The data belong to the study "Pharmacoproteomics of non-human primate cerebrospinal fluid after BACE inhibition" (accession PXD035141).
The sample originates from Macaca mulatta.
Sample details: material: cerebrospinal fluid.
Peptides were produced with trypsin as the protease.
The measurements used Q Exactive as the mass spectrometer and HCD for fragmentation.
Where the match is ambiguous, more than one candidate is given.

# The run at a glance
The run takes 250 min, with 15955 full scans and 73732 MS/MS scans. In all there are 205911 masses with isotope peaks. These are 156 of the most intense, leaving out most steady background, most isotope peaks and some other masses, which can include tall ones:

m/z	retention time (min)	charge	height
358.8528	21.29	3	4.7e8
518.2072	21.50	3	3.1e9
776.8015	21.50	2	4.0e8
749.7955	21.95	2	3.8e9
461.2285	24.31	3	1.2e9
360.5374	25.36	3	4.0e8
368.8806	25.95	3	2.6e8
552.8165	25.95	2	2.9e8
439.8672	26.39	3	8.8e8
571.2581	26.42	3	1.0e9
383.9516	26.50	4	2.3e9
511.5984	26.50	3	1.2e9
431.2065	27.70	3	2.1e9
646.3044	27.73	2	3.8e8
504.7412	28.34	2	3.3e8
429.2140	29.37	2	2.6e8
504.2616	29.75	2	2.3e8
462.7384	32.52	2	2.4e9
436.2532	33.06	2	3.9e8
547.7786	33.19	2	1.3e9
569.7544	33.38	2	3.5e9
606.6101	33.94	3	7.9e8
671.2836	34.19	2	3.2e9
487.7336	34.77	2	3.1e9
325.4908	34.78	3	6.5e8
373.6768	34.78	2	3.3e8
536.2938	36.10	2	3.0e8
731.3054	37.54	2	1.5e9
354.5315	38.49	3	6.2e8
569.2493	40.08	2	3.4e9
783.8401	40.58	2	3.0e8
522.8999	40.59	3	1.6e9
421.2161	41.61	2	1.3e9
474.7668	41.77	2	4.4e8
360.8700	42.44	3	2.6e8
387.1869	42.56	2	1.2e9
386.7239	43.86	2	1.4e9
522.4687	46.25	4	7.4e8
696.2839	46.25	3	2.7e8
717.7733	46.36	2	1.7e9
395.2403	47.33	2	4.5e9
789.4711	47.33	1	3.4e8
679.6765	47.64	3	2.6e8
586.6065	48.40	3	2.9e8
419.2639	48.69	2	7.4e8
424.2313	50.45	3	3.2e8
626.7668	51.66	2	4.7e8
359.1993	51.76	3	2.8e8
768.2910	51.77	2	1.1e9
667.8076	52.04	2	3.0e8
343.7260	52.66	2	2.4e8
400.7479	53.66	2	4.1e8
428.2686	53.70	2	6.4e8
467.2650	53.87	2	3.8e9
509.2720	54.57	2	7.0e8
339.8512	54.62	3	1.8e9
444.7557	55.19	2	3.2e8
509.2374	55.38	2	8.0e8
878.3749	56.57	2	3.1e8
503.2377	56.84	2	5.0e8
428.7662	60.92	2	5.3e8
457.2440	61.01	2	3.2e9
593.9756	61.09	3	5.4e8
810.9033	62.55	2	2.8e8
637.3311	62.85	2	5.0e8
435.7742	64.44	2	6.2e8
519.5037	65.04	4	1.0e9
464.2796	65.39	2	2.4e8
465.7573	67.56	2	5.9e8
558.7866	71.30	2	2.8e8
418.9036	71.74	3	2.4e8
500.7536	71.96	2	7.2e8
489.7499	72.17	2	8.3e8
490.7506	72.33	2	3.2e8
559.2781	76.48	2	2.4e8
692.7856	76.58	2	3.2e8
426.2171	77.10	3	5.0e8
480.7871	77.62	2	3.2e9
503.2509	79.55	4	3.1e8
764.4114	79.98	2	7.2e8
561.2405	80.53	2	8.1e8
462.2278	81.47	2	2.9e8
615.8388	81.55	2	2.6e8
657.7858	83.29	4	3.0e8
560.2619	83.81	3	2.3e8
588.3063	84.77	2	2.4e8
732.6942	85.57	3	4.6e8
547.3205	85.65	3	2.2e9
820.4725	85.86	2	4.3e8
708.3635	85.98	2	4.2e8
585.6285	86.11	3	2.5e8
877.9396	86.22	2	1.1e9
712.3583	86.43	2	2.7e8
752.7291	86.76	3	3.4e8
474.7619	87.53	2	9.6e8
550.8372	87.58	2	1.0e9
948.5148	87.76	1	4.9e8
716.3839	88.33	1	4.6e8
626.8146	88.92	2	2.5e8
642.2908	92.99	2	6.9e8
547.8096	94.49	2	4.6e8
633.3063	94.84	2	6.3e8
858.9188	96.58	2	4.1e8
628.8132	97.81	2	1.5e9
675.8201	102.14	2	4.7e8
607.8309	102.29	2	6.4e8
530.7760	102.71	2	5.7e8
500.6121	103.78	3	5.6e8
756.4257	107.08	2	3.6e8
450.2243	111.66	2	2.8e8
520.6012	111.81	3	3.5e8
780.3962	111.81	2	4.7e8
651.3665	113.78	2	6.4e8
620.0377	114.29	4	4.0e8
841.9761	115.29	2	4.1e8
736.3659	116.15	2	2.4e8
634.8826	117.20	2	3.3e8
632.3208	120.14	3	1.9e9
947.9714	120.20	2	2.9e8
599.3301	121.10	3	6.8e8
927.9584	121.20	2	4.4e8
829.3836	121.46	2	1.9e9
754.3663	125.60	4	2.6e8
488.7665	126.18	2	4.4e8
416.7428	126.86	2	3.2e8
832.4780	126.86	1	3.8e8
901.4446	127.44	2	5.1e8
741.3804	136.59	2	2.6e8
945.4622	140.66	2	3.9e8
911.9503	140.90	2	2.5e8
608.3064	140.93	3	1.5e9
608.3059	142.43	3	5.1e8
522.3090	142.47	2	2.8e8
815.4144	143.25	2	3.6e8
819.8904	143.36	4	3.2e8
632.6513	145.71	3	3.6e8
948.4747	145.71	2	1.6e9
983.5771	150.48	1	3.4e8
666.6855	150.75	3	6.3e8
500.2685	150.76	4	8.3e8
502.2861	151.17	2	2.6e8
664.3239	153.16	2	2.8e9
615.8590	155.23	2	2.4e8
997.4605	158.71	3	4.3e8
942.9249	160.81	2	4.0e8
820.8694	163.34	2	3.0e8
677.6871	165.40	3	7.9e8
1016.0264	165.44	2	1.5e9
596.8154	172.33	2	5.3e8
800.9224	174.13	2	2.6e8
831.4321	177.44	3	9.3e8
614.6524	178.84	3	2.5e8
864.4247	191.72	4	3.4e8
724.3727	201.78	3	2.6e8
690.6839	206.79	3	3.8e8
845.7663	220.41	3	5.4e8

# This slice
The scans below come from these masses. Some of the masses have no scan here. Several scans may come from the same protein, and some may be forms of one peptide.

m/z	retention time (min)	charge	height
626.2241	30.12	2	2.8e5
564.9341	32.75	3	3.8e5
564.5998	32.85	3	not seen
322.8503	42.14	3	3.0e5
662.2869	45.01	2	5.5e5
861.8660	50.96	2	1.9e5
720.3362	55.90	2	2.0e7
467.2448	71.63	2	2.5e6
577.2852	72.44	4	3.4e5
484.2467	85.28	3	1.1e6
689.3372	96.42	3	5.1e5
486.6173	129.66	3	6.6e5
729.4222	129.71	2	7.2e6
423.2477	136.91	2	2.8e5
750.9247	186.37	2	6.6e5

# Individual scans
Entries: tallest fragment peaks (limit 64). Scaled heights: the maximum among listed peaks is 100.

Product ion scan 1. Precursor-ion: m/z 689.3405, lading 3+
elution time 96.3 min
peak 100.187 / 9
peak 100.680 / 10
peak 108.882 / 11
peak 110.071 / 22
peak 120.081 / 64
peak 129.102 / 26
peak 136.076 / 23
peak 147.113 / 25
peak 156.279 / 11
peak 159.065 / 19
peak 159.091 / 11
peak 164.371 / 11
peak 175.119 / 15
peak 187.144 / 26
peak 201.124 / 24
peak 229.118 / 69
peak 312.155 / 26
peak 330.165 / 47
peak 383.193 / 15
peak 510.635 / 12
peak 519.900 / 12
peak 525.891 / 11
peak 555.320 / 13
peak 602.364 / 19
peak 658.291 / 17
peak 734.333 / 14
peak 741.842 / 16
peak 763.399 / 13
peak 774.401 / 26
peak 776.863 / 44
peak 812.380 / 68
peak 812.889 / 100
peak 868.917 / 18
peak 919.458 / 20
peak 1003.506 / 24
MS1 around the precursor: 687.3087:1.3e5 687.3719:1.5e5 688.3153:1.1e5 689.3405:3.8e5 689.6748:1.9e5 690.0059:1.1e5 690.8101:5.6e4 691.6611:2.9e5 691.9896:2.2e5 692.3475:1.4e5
Top candidate: IDTIAADESFTQGDLGERK
Match probability: 90%
Next best: -
What each peak is:
* 120.081 = immonium F
* 129.102 = y1-H2O
* 147.113 = y1
* 201.124 = a2
* 229.118 = b2
* 312.155 = b3-H2O
* 330.165 = b3
* 602.364 = y5
* 774.401 = y7
* 776.863 = y14++
* 812.380 = y15++
* 812.889 = y15++ isotope
* 868.917 = y16++
* 919.458 = y17++
* 1003.506 = y9

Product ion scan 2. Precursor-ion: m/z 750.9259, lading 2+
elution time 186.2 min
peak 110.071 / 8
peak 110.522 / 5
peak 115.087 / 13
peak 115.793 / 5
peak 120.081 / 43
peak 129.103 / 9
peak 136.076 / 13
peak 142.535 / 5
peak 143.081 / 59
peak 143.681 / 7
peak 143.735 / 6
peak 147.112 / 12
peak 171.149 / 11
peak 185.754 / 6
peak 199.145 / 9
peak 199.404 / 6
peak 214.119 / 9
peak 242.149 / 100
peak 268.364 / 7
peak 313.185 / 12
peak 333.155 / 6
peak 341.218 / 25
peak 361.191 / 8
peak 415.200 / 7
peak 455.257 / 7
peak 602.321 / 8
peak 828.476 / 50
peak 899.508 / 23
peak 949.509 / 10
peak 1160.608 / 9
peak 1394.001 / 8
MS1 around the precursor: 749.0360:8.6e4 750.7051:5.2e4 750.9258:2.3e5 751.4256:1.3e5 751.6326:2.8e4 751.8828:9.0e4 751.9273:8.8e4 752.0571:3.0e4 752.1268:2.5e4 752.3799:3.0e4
Top candidate: [Carbamyl]-VVVNFAPTIQEIK
Match probability: 90%
Next best: -
What each peak is:
* 115.087 = a1
* 120.081 = immonium F
* 129.103 = y1-H2O
* 143.081 = b1
* 147.112 = y1
* 171.149 = VV-CO internal
* 199.145 = VV internal
* 214.119 = VN internal
* 242.149 = b2
* 313.185 = VVN internal
* 333.155 = NFA internal
* 341.218 = b3
* 455.257 = b4
* 602.321 = b5
* 828.476 = y7
* 899.508 = y8
* 1160.608 = y10

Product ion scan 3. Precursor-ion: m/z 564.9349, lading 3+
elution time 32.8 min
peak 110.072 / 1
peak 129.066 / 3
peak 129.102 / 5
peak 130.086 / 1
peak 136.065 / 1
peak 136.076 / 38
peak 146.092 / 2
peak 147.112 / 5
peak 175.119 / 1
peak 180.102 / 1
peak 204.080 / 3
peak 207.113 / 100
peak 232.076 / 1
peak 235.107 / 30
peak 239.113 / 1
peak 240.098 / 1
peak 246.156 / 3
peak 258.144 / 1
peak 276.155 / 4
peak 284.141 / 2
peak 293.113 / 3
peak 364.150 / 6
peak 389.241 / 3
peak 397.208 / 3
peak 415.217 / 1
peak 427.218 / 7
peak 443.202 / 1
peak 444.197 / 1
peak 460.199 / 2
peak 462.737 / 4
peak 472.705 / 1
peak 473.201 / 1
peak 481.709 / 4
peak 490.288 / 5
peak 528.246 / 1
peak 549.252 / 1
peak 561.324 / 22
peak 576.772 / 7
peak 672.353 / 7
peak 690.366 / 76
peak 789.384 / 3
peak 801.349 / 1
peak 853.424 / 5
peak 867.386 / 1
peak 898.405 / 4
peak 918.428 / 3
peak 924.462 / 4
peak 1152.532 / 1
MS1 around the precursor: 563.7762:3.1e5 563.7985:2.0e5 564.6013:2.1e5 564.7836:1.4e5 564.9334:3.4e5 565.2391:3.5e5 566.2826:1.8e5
Top candidate: QQPWPHEGASSSQPR isolated at M+1
Match probability: 90%
Next best: -
What each peak is:
* 110.072 = immonium H
* 175.119 = y1
* 239.113 = b2-H2O
* 240.098 = b2-NH3
* 443.202 = b7-H2O++
* 528.246 = y10++
* 576.772 = y11++
* 789.384 = y8
* 918.428 = y9
* 1152.532 = y11

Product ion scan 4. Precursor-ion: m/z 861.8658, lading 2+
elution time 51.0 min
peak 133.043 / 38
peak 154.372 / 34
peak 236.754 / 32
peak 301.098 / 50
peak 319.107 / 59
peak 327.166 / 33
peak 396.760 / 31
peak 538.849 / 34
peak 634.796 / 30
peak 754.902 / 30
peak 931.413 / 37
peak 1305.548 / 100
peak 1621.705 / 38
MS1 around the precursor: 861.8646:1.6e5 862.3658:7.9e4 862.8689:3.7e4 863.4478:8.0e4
Top candidate: GTC[Carbamidomethyl]VSSAEEEAENSPR
Match probability: 60%
Next best: -
What each peak is:
* 133.043 = immonium C(cam)
* 301.098 = b3-H2O
* 319.107 = b3
* 931.413 = y8
* 1305.548 = y12

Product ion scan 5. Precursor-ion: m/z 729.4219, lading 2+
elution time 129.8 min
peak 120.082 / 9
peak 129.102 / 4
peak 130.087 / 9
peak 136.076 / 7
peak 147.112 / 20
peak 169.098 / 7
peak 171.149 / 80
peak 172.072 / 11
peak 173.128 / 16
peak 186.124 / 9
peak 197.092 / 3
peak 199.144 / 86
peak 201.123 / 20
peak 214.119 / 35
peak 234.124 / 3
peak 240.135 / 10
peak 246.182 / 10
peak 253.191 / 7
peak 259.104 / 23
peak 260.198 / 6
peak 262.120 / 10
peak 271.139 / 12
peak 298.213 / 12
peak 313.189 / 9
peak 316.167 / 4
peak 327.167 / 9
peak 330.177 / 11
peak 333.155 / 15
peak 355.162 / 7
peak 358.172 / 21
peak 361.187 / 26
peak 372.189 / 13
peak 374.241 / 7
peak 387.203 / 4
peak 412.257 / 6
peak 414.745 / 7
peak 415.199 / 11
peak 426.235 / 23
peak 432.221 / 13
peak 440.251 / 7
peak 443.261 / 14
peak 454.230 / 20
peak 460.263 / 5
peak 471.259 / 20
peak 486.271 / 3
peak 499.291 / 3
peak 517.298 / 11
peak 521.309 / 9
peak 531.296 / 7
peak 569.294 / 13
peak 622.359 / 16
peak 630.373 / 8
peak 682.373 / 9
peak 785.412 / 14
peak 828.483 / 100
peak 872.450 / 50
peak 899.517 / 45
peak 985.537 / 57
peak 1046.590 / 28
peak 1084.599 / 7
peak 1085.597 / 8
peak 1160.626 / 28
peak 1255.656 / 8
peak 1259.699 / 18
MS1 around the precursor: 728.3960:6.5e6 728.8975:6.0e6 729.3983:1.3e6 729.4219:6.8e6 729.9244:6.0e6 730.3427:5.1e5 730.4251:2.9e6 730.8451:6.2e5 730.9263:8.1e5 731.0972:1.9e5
Compared with scan 2, this peptide measures about 43.01 Da lighter. Recurring here: that scan's y1, y7, y8 and y10. Moved by the same mass: that scan's b2 to 199.144, b3 to 298.213, b4 to 412.257.
Top candidate: VVVNFAPTIQEIK
Match probability: 99%
Next best: -
What each peak is:
* 120.082 = immonium F
* 129.102 = y1-H2O
* 130.087 = y1-NH3
* 147.112 = y1
* 169.098 = AP internal
* 171.149 = a2
* 186.124 = VN-CO internal
* 199.144 = b2
* 214.119 = VN internal
* 234.124 = NF-CO internal
* 260.198 = y2
* 262.120 = NF internal
* 298.213 = b3
* 313.189 = VVN internal
* 316.167 = FAP internal
* 333.155 = NFA internal
* 361.187 = VNF internal
* 412.257 = b4
* 414.745 = y7++
* 432.221 = VNFA internal
* 440.251 = PTIQ internal
* 499.291 = y4-H2O
* 517.298 = y4
* 569.294 = PTIQE internal
* 682.373 = PTIQEI internal
* 828.483 = y7
* 899.517 = y8
* 1046.590 = y9
* 1160.626 = y10
* 1259.699 = y11
Another precursor seems to contribute: LSGNVLSYTFQVK, charge 2, m/z 728.40; its peaks: b2 201.123, y2 246.182, b4 372.189, y3 374.241, b5 471.259, y4 521.309, y5 622.359, y7 872.450, y8 985.537, y9 1084.599

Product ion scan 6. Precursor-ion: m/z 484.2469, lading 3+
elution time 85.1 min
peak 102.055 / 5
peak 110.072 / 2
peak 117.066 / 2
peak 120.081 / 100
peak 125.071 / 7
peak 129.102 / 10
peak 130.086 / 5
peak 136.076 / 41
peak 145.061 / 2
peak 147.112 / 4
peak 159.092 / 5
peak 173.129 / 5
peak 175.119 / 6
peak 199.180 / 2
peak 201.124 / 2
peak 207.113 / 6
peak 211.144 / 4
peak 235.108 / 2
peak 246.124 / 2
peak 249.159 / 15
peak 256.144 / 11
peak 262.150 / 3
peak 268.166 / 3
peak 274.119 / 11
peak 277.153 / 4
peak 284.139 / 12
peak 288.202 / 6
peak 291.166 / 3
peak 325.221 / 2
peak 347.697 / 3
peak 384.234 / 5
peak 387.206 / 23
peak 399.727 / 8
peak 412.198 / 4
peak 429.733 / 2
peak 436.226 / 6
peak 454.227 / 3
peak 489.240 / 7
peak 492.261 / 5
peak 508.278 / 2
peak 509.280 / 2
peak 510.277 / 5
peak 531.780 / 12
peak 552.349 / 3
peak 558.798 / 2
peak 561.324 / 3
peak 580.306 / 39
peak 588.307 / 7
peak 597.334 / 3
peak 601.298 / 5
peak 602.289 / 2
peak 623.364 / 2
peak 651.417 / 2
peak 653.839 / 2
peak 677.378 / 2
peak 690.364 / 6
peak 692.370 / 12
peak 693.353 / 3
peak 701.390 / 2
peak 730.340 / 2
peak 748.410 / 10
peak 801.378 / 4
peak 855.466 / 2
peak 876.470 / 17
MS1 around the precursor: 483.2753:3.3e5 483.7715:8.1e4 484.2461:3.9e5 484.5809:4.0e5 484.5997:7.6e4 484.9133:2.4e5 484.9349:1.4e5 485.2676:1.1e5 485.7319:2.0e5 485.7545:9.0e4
Top candidate: GSFPWQAK[Carbamidomethyl]MVSR
Match probability: 75%
Next best: -
What each peak is:
* 117.066 = a2
* 120.081 = immonium F
* 145.061 = b2
* 159.092 = immonium W
* 175.119 = y1
* 207.113 = SF-CO internal
* 235.108 = SF internal
* 256.144 = PW-CO internal
* 262.150 = y2
* 274.119 = b3-H2O
* 284.139 = PW internal
* 387.206 = y9+++
* 412.198 = PWQ internal
* 429.733 = y7-H2O++
* 436.226 = y10+++
* 492.261 = y4
* 531.780 = y8++
* 580.306 = y9++
* 653.839 = y10++
* 677.378 = y5
* 748.410 = y6
* 876.470 = y7

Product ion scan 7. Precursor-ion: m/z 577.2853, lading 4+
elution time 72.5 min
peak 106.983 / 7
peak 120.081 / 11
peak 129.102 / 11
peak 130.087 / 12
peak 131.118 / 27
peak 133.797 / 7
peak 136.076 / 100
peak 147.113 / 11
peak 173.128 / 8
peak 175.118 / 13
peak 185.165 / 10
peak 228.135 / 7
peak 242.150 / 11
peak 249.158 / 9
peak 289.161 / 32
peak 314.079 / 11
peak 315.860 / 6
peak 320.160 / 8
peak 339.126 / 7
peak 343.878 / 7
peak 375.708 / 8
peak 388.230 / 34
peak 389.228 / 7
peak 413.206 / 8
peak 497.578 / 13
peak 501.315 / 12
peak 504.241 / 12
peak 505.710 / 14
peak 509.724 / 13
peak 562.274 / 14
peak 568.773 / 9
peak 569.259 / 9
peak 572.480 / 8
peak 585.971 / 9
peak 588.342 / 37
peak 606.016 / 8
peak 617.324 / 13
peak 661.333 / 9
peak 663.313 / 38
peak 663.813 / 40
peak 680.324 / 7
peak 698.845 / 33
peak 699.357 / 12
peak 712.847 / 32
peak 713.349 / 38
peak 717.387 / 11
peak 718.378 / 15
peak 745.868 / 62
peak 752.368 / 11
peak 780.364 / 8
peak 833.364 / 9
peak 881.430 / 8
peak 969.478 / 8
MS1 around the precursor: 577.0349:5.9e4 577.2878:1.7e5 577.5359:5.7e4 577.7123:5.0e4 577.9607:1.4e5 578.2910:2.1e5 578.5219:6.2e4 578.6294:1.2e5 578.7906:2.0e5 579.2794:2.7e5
Top candidate: NYYRLRTEGDGVYTLNNEK isolated at M+1
Match probability: 90%
Next best: -
What each peak is:
* 129.102 = y1-H2O
* 130.087 = y1-NH3
* 136.076 = immonium Y
* 147.113 = y1
* 320.160 = GVY internal
* 504.241 = y4
* 568.773 = b9-NH3++
* 617.324 = y5
* 663.313 = b11++
* 663.813 = b11++ isotope
* 712.847 = b12++
* 713.349 = b12++ isotope
* 718.378 = y6
* 881.430 = y7

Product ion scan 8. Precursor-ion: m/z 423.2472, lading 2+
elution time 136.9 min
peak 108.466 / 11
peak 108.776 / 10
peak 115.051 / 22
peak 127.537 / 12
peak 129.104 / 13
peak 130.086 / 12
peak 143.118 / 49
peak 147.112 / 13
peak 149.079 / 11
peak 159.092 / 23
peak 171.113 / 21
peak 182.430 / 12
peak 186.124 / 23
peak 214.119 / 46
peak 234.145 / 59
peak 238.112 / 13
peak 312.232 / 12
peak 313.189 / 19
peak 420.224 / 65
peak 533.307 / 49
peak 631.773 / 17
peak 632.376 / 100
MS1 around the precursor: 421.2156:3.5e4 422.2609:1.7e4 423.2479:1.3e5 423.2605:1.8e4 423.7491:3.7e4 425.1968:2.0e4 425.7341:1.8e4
Top candidate: QLAIC[Carbamidomethyl]LK
Match probability: 35%
Next best: KPSIWSK, 25%; NVAPGLFK, 5%
What each peak is (best match):
* 129.104 = y1-H2O
* 130.086 = y1-NH3
* 147.112 = y1
* 313.189 = b3
* 420.224 = y3
* 533.307 = y4

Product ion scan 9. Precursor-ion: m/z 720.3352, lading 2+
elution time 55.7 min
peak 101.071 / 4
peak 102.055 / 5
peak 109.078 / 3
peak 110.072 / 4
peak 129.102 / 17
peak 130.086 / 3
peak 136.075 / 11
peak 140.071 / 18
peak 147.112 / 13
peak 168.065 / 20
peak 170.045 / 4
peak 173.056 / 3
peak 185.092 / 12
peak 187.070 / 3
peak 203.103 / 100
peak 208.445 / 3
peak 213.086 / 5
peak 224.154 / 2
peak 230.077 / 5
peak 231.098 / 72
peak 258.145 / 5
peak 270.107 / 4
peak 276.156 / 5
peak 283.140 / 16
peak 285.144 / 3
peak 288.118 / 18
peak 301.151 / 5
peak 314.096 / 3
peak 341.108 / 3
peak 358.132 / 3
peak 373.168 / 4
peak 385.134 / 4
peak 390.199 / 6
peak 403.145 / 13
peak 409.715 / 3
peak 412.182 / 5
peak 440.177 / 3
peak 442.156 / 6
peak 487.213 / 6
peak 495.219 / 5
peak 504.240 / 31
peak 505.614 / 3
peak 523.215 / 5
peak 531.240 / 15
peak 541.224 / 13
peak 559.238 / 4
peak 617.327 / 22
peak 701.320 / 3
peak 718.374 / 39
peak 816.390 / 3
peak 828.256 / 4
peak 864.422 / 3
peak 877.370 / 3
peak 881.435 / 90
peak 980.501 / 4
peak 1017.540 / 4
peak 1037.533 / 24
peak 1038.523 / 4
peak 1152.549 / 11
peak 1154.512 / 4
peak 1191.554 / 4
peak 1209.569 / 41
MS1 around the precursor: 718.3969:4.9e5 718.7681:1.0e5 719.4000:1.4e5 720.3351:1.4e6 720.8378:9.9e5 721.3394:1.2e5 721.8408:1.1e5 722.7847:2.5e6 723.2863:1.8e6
Top candidate: TEGDGVYTLNNEK
Match probability: 99%
Next best: -
What each peak is:
* 102.055 = immonium E
* 129.102 = y1-H2O
* 130.086 = y1-NH3
* 136.075 = immonium Y
* 147.112 = y1
* 173.056 = GD internal
* 187.070 = EG internal
* 203.103 = a2
* 213.086 = b2-H2O
* 230.077 = GDG internal
* 231.098 = b2
* 258.145 = y2-H2O
* 270.107 = b3-H2O
* 276.156 = y2
* 288.118 = b3
* 358.132 = NNE internal
* 373.168 = y3-NH3
* 385.134 = b4-H2O
* 390.199 = y3
* 403.145 = b4
* 442.156 = b5-H2O
* 487.213 = y4-NH3
* 504.240 = y4
* 531.240 = a6
* 541.224 = b6-H2O
* 559.238 = b6
* 617.327 = y5
* 718.374 = y6
* 881.435 = y7
* 980.501 = y8
* 1037.533 = y9
* 1152.549 = y10
* 1191.554 = y11-H2O
* 1209.569 = y11

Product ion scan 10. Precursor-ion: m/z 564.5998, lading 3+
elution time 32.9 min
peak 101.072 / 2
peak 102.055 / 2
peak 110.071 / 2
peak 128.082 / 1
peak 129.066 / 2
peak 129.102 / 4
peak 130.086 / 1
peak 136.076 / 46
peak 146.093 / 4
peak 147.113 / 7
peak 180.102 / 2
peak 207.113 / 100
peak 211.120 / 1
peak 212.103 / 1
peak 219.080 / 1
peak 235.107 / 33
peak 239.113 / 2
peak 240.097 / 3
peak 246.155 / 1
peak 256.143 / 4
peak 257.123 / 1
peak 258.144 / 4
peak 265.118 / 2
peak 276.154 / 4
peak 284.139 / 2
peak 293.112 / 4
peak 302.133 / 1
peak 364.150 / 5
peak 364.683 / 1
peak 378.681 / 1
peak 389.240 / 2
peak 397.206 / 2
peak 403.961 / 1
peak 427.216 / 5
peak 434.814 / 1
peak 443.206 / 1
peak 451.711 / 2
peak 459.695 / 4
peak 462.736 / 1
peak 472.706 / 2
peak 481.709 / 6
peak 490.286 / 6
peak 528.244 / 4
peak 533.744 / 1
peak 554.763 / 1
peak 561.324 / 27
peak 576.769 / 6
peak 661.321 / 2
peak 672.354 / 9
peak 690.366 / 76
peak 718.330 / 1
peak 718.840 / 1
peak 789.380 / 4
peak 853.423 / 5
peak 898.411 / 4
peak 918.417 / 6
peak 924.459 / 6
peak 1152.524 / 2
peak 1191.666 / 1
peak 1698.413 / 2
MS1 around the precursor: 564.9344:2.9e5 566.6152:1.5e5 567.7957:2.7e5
Top candidate: QQPWPHEGASSSQPR
Match probability: 90%
Next best: -
What each peak is:
* 101.072 = a1
* 102.055 = immonium E
* 110.071 = immonium H
* 239.113 = b2-H2O
* 240.097 = b2-NH3
* 257.123 = b2
* 378.681 = b6-H2O++
* 443.206 = b7-H2O++
* 528.244 = y10++
* 576.769 = y11++
* 661.321 = y6
* 718.330 = y13++
* 789.380 = y8
* 918.417 = y9
* 1152.524 = y11

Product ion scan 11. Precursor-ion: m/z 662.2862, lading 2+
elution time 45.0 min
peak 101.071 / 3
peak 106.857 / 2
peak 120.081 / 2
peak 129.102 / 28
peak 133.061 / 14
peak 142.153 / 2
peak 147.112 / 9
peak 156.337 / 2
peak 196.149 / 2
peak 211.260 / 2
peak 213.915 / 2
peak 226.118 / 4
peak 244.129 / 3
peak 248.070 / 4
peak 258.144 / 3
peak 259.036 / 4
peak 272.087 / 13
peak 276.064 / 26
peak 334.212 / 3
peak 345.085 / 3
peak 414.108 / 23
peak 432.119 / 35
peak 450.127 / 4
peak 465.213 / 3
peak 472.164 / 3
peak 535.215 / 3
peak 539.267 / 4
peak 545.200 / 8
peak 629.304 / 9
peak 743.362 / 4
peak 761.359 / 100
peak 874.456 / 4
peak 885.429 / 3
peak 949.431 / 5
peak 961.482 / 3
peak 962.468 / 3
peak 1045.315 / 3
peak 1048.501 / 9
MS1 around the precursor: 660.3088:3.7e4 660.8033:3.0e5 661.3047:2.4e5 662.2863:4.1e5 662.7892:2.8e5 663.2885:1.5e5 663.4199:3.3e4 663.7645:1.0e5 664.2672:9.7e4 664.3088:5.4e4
Top candidate: DC[Carbamidomethyl]SSIPGAAGTC[Carbamidomethyl]K
Match probability: 99%
Next best: -
What each peak is:
* 129.102 = y1-H2O
* 147.112 = y1
* 226.118 = PGA internal
* 248.070 = a2
* 276.064 = b2
* 345.085 = b3-H2O
* 432.119 = b4-H2O
* 450.127 = b4
* 465.213 = y4
* 545.200 = b5-H2O
* 743.362 = y8-H2O
* 761.359 = y8
* 874.456 = y9
* 961.482 = y10
* 1048.501 = y11

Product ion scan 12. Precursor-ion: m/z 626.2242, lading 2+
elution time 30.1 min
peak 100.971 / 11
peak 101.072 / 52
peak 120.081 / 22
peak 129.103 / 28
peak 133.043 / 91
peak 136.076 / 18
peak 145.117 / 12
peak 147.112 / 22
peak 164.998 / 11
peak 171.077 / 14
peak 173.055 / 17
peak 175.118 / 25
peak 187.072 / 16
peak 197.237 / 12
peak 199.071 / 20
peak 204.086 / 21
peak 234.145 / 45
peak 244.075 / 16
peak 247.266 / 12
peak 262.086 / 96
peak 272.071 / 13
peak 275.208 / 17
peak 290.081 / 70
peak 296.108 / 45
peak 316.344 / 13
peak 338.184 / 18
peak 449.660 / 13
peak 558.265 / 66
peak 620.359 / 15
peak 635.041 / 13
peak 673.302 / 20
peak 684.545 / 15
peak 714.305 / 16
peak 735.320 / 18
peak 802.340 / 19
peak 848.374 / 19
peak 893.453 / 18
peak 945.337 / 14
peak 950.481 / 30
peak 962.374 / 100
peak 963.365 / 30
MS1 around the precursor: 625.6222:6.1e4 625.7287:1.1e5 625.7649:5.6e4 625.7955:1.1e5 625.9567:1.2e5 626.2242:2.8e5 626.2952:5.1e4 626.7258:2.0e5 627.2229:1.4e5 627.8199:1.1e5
Top candidate: C[Carbamidomethyl]EC[Carbamidomethyl]EDGYYR
Match probability: 99%
Next best: -
What each peak is:
* 133.043 = a1
* 136.076 = immonium Y
* 173.055 = DG internal
* 175.118 = y1
* 262.086 = a2
* 272.071 = b2-H2O
* 290.081 = b2
* 338.184 = y2
* 558.265 = y4
* 673.302 = y5
* 802.340 = y6
* 945.337 = y7-NH3
* 962.374 = y7

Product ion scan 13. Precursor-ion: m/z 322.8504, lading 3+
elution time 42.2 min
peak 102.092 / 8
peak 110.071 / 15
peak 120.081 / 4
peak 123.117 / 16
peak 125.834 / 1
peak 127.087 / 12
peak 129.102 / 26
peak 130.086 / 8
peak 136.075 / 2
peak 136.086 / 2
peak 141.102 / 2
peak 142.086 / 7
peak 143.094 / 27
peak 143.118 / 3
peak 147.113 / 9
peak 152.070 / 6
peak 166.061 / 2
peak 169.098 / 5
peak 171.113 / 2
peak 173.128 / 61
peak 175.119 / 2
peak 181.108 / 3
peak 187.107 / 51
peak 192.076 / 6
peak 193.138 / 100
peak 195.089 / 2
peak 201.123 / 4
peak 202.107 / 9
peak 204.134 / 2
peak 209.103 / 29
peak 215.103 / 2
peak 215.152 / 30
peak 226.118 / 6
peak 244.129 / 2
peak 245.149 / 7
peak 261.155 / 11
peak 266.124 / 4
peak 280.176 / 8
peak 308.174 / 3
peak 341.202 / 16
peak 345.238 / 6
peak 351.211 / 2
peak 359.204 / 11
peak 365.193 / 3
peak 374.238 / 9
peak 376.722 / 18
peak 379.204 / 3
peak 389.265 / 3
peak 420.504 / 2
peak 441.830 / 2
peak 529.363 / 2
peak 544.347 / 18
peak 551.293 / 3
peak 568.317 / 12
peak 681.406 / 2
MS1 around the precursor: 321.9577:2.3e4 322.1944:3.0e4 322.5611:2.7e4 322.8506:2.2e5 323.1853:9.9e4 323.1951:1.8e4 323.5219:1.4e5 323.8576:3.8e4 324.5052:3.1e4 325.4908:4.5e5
Top candidate: DVAHGILNK
Match probability: 99%
Next best: -
What each peak is:
* 110.071 = immonium H
* 129.102 = y1-H2O
* 130.086 = y1-NH3
* 147.113 = y1
* 187.107 = a2
* 215.103 = b2
* 244.129 = y2-NH3
* 261.155 = y2
* 266.124 = AHG internal
* 341.202 = y6++
* 365.193 = VAHG internal
* 374.238 = y3
* 376.722 = y7++
* 544.347 = y5
* 681.406 = y6

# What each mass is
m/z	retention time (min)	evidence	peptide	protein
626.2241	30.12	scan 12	C[Carbamidomethyl]EC[Carbamidomethyl]EDGYYR	Ephrin type-A receptor 7 (A0A8J8XG70)
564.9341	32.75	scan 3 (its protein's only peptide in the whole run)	QQPWPHEGASSSQPR isolated at M+1	BMP6 (rests on one peptide)
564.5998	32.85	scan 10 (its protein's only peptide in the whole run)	QQPWPHEGASSSQPR	BMP6 (rests on one peptide)
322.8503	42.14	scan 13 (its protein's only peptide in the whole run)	DVAHGILNK	Pituitary adenylate cyclase-activating polypeptide (A0A5F7ZV16) (rests on one peptide)
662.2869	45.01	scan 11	DC[Carbamidomethyl]SSIPGAAGTC[Carbamidomethyl]K	a variant or close relative of Ephrin type-A receptor 7 (A0A8J8XG70)
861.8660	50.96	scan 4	GTC[Carbamidomethyl]VSSAEEEAENSPR (uncertain)	Ephrin type-A receptor 7 (A0A8J8XG70), if the peptide is right
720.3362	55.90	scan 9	TEGDGVYTLNNEK	Haptoglobin (H9Z8D4)
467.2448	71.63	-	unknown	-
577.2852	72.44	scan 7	NYYRLRTEGDGVYTLNNEK isolated at M+1	Haptoglobin (H9Z8D4)
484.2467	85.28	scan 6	GSFPWQAK[Carbamidomethyl]MVSR (uncertain)	Haptoglobin (H9Z8D4), if the peptide is right
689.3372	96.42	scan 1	IDTIAADESFTQGDLGERK	Ephrin type-A receptor 7 (A0A8J8XG70)
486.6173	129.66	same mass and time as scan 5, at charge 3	VVVNFAPTIQEIK	Neuronal growth regulator 1 (A0A8J8XL07)
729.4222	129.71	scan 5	VVVNFAPTIQEIK	Neuronal growth regulator 1 (A0A8J8XL07)
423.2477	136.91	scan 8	QLAIC[Carbamidomethyl]LK (only a guess)	-
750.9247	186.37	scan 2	[Carbamyl]-VVVNFAPTIQEIK	Neuronal growth regulator 1 (A0A8J8XL07)

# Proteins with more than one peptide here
- Scans 1, 11 and 12: 3 peptides of Ephrin type-A receptor 7 (EGK_15174, A0A8J8XG70) or of its close relatives. Scan 4 may belong here too.
- Scans 7 and 9: 2 peptides of Haptoglobin (HP, H9Z8D4). These scans cover residues 54-72 of its 347 residues. Scan 6 may belong here too.